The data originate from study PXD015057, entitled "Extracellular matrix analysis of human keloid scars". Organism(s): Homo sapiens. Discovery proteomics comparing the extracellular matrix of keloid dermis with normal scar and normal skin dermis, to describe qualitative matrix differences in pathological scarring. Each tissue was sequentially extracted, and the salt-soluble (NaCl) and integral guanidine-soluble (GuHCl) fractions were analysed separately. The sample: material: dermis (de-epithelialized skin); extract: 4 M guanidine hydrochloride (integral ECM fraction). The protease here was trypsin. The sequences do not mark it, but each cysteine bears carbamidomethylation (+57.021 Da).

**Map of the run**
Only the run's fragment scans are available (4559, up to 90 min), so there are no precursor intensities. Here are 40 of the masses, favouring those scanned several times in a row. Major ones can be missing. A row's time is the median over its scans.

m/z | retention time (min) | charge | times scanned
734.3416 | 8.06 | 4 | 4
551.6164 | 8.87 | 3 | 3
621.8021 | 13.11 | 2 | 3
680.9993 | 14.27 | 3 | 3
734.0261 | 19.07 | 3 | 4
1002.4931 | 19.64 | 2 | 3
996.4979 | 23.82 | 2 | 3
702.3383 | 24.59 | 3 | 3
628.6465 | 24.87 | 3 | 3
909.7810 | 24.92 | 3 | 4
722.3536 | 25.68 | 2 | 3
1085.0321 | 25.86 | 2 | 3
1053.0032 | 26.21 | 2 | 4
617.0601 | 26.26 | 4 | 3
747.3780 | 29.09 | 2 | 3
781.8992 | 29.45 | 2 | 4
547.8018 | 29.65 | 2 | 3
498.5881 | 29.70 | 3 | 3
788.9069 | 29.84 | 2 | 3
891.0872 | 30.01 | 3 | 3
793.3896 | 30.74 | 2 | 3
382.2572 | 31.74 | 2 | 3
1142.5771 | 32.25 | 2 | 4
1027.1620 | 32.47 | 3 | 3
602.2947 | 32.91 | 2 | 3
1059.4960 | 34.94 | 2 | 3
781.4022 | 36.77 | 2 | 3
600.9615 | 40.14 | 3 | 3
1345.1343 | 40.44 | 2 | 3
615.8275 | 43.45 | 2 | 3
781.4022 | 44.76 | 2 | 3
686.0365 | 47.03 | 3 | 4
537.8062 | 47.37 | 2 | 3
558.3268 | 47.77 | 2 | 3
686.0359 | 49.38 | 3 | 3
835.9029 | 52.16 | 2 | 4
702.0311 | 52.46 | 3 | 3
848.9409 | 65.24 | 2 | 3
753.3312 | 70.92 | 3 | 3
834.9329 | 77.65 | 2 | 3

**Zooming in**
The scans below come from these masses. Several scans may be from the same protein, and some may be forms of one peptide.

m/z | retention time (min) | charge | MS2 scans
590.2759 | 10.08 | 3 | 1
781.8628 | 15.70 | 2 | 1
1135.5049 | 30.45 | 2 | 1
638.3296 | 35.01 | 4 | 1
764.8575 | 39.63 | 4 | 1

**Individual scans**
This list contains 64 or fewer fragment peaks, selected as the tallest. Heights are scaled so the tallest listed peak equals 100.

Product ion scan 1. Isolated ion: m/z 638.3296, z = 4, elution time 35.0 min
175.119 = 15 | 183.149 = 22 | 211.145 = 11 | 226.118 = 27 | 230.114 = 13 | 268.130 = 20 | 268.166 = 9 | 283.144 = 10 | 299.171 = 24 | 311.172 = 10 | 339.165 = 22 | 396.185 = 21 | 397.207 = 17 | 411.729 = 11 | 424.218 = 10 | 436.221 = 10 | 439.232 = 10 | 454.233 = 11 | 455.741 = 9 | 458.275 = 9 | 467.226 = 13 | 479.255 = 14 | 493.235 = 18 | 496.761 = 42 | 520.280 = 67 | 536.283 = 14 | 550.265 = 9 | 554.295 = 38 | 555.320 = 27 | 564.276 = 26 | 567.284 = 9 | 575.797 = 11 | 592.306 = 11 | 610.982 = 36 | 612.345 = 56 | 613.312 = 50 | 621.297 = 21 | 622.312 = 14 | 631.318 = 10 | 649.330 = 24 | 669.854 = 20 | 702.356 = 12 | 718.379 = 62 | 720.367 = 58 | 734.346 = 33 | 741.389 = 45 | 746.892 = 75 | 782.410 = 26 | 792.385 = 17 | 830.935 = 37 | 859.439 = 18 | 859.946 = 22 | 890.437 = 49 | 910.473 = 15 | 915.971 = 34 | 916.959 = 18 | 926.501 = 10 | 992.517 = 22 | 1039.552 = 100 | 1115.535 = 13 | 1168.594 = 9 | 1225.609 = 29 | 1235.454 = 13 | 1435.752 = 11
Fragment matches: 175.12 y1; 458.28 y4; 555.32 y5; 612.35 y6; 741.39 y7; 926.50 y9; 1039.55 y10; 520.28 y10++; 1168.59 y11; 1225.61 y12; 613.31 y12++; 669.85 y13++; 1435.75 y14; 718.38 y14++; 479.26 y14+++; 746.89 y15++; 782.41 y16++; 830.94 y17++; 554.30 y17+++; 859.44 y18++; 915.97 y19++; 610.98 y19+++; 424.22 b5; 592.31 b7; 649.33 b8; 720.37 b9; 890.44 b11; 575.80 y11-H2O++; 631.32 b8-H2O; 702.36 b9-H2O; 183.15 PL-CO internal; 211.15 PL internal; 226.12 GPA internal; 268.13 GPP(ox) internal; 268.17 GPL internal; 299.17 P(ox)GK internal; 339.17 P(ox)GPA internal; 396.19 P(ox)GPAG internal; 397.21 PLGE internal; 436.22 PP(ox)GPA internal; 467.23 P(ox)GPAGA internal; 859.95 y18++ isotope
Proposed sequence: VGPP(ox)GPAGAP(ox)GPAGPLGEP(ox)GKEGPP(ox)GLR
Assignment confidence: leaning
Source protein: Collagen alpha-2(V) chain (COL5A2, P05997), if the peptide is right

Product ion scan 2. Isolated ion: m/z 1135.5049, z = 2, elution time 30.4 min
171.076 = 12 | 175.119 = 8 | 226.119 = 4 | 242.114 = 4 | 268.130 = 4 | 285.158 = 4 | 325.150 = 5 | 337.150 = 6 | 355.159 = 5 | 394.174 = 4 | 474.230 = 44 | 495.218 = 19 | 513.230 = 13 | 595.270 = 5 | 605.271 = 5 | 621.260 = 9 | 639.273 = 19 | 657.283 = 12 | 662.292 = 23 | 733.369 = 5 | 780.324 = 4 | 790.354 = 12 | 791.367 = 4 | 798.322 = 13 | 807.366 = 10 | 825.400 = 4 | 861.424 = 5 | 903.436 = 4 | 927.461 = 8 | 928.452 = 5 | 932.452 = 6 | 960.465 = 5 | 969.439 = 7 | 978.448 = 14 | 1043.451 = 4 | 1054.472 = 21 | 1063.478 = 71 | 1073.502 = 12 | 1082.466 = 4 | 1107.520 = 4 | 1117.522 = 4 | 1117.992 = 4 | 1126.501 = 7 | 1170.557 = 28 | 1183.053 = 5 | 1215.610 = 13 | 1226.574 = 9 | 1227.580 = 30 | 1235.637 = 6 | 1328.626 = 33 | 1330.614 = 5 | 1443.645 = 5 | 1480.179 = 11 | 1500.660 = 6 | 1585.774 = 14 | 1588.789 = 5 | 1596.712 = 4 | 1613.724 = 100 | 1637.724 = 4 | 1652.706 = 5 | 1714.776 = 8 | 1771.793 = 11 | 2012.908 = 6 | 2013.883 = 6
Fragment matches: 175.12 y1; 474.23 y4; 605.27 y5; 662.29 y6; 790.35 y7; 903.44 y8; 960.47 y9; 1073.50 y10; 1170.56 y11; 1227.58 y12; 1328.63 y13; 1443.65 y14; 1613.72 y16; 807.37 y16++; 1714.78 y17; 1771.79 y18; 978.45 y20++; 2012.91 y21; 1063.48 y22++; 657.28 b8; 1596.71 y16-NH3; 969.44 y20-H2O++; 1054.47 y22-H2O++; 394.17 b5-H2O; 639.27 b8-H2O; 1126.50 parent-H2O++; 171.08 P(ox)G internal; 242.11 GPS internal; 268.13 P(ox)GP internal; 325.15 GPP(ox)G internal; 355.16 SP(ox)GP internal; 513.23 P(ox)GPSGT internal
Proposed sequence: GSP(ox)GPSGTP(ox)GDTGPP(ox)GLQGMP(ox)GER
Assignment confidence: leaning
Source protein: Collagen alpha-2(V) chain (COL5A2, P05997), if the peptide is right

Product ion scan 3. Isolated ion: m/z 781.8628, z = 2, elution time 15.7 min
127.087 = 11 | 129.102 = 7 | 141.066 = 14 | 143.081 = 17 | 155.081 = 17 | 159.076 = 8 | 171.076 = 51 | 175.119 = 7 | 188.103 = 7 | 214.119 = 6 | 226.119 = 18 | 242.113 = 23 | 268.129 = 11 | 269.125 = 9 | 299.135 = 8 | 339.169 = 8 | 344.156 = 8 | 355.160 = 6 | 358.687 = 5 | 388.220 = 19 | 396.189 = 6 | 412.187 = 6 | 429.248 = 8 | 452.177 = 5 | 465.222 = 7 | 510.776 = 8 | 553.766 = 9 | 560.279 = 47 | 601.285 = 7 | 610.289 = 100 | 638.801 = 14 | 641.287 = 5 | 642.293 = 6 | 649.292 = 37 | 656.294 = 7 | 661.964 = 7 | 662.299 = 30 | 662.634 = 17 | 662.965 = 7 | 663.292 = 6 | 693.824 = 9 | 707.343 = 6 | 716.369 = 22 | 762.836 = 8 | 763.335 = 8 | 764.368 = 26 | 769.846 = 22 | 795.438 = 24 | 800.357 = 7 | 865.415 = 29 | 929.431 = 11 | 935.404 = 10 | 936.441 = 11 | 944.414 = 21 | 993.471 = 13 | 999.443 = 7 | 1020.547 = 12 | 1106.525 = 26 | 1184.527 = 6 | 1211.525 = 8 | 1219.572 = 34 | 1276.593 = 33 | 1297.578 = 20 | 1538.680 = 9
Fragment matches: 175.12 y1; 560.28 y6; 707.34 y7; 764.37 y8; 865.42 y9; 993.47 y11; 1106.53 y12; 553.77 y12++; 1219.57 y13; 610.29 y13++; 1276.59 y14; 638.80 y14++; 159.08 b2; 344.16 b4; 601.29 y13-H2O++; 693.82 y15-H2O++; 141.07 b2-H2O; 269.13 b3-H2O; 143.08 GP(ox)-CO internal; 171.08 GP(ox) internal; 242.11 P(ox)GA internal; 299.14 QGP(ox) internal; 355.16 P(ox)P(ox)GA internal
Proposed sequence: GTQGP(ox)P(ox)GATGFP(ox)GSAGR
Assignment confidence: leaning
Source protein: Collagen alpha-2(V) chain (COL5A2, P05997), if the peptide is right

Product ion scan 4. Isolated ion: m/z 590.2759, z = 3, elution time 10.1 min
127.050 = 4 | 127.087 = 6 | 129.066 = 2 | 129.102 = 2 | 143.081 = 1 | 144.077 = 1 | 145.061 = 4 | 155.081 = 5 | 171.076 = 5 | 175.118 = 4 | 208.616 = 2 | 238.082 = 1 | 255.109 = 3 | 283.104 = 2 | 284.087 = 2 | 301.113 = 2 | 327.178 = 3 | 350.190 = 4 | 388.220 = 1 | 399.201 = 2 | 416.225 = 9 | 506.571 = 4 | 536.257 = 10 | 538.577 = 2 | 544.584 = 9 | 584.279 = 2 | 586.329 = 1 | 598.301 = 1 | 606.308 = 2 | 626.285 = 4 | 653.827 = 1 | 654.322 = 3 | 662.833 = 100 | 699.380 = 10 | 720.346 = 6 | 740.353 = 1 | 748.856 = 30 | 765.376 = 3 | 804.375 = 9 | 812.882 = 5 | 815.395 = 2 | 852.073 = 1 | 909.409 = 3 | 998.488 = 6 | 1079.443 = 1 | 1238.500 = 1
Fragment matches: 175.12 y1; 416.23 y4; 208.62 y4++; 586.33 y6; 699.38 y7; 350.19 y7++; 998.49 y10; 606.31 y12++; 662.83 y13++; 720.35 y14++; 748.86 y15++; 812.88 y16++; 145.06 b2; 399.20 y4-NH3; 653.83 y13-H2O++; 654.32 y13-NH3++; 804.38 y16-NH3++; 127.05 b2-H2O; 255.11 b3-H2O; 584.28 parent-H2O+++; 129.07 GA internal; 143.08 P(ox)G-CO internal; 171.08 P(ox)G internal; 301.11 QGD internal; 327.18 P(ox)GR internal; 626.29 P(ox)GRP(ox)GE internal
Proposed sequence: GSQGDP(ox)GRP(ox)GEP(ox)GLP(ox)GAR
Assignment confidence: leaning
Source protein: Collagen alpha-2(V) chain (COL5A2, P05997), if the peptide is right

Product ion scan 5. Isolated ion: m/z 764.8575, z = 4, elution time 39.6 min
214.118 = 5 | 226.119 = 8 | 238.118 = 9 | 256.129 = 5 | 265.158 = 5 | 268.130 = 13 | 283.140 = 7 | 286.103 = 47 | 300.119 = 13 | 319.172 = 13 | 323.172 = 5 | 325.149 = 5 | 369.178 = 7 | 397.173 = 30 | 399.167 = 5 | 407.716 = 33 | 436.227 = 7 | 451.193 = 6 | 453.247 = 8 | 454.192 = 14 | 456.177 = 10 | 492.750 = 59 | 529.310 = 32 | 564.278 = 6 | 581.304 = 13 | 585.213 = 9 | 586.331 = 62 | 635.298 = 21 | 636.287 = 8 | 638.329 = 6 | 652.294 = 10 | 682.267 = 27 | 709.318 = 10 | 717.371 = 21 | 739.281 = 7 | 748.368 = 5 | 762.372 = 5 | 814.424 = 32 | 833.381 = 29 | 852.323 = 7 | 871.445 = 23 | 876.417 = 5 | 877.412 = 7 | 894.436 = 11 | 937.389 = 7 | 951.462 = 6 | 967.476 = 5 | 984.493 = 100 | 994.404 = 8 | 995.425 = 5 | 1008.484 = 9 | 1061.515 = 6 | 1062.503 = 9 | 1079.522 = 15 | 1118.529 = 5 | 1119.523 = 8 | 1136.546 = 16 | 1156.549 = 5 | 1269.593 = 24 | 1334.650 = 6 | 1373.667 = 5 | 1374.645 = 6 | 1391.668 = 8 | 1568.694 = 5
Fragment matches: 319.17 y3; 529.31 y5; 265.16 y5++; 586.33 y6; 717.37 y7; 814.42 y8; 407.72 y8++; 871.45 y9; 436.23 y9++; 984.49 y10; 492.75 y10++; 1156.55 y12; 1269.59 y13; 635.30 y13++; 1568.69 y16; 833.38 y17++; 283.14 b3; 453.25 b5; 581.30 b6; 638.33 b7; 894.44 b9; 951.46 b10; 1008.48 b11; 1079.52 b12; 1136.55 b13; 1334.65 b15; 1391.67 b16; 564.28 b6-NH3; 748.37 b8-H2O; 877.41 b9-NH3; 1061.52 b12-H2O; 1062.50 b12-NH3; 1118.53 b13-H2O; 1119.52 b13-NH3; 1373.67 b16-H2O; 1374.65 b16-NH3; 226.12 PQ internal; 238.12 GPT-H2O internal; 256.13 GPT internal; 268.13 GPP(ox) internal; 286.10 P(ox)GD internal; 300.12 P(ox)GE internal; 325.15 GPP(ox)G internal; 369.18 TGPP(ox) internal; 397.17 PP(ox)GE internal; 399.17 P(ox)GPM internal; 585.21 P(ox)GEP(ox)GD internal
Proposed sequence: GPQGLQGQQGGAGPTGPP(ox)GEP(ox)GDP(ox)GPMGPIGSR
Assignment confidence: leaning
Source protein: Collagen alpha-2(V) chain (COL5A2, P05997), if the peptide is right

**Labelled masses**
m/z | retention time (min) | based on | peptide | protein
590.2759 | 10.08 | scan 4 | GSQGDP(ox)GRP(ox)GEP(ox)GLP(ox)GAR (uncertain) | COL5A2, if the peptide is right
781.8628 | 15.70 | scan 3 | GTQGP(ox)P(ox)GATGFP(ox)GSAGR (uncertain) | COL5A2, if the peptide is right
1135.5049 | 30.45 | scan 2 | GSP(ox)GPSGTP(ox)GDTGPP(ox)GLQGMP(ox)GER (uncertain) | COL5A2, if the peptide is right
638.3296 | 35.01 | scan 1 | VGPP(ox)GPAGAP(ox)GPAGPLGEP(ox)GKEGPP(ox)GLR (uncertain) | COL5A2, if the peptide is right
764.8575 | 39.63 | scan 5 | GPQGLQGQQGGAGPTGPP(ox)GEP(ox)GDP(ox)GPMGPIGSR (uncertain) | COL5A2, if the peptide is right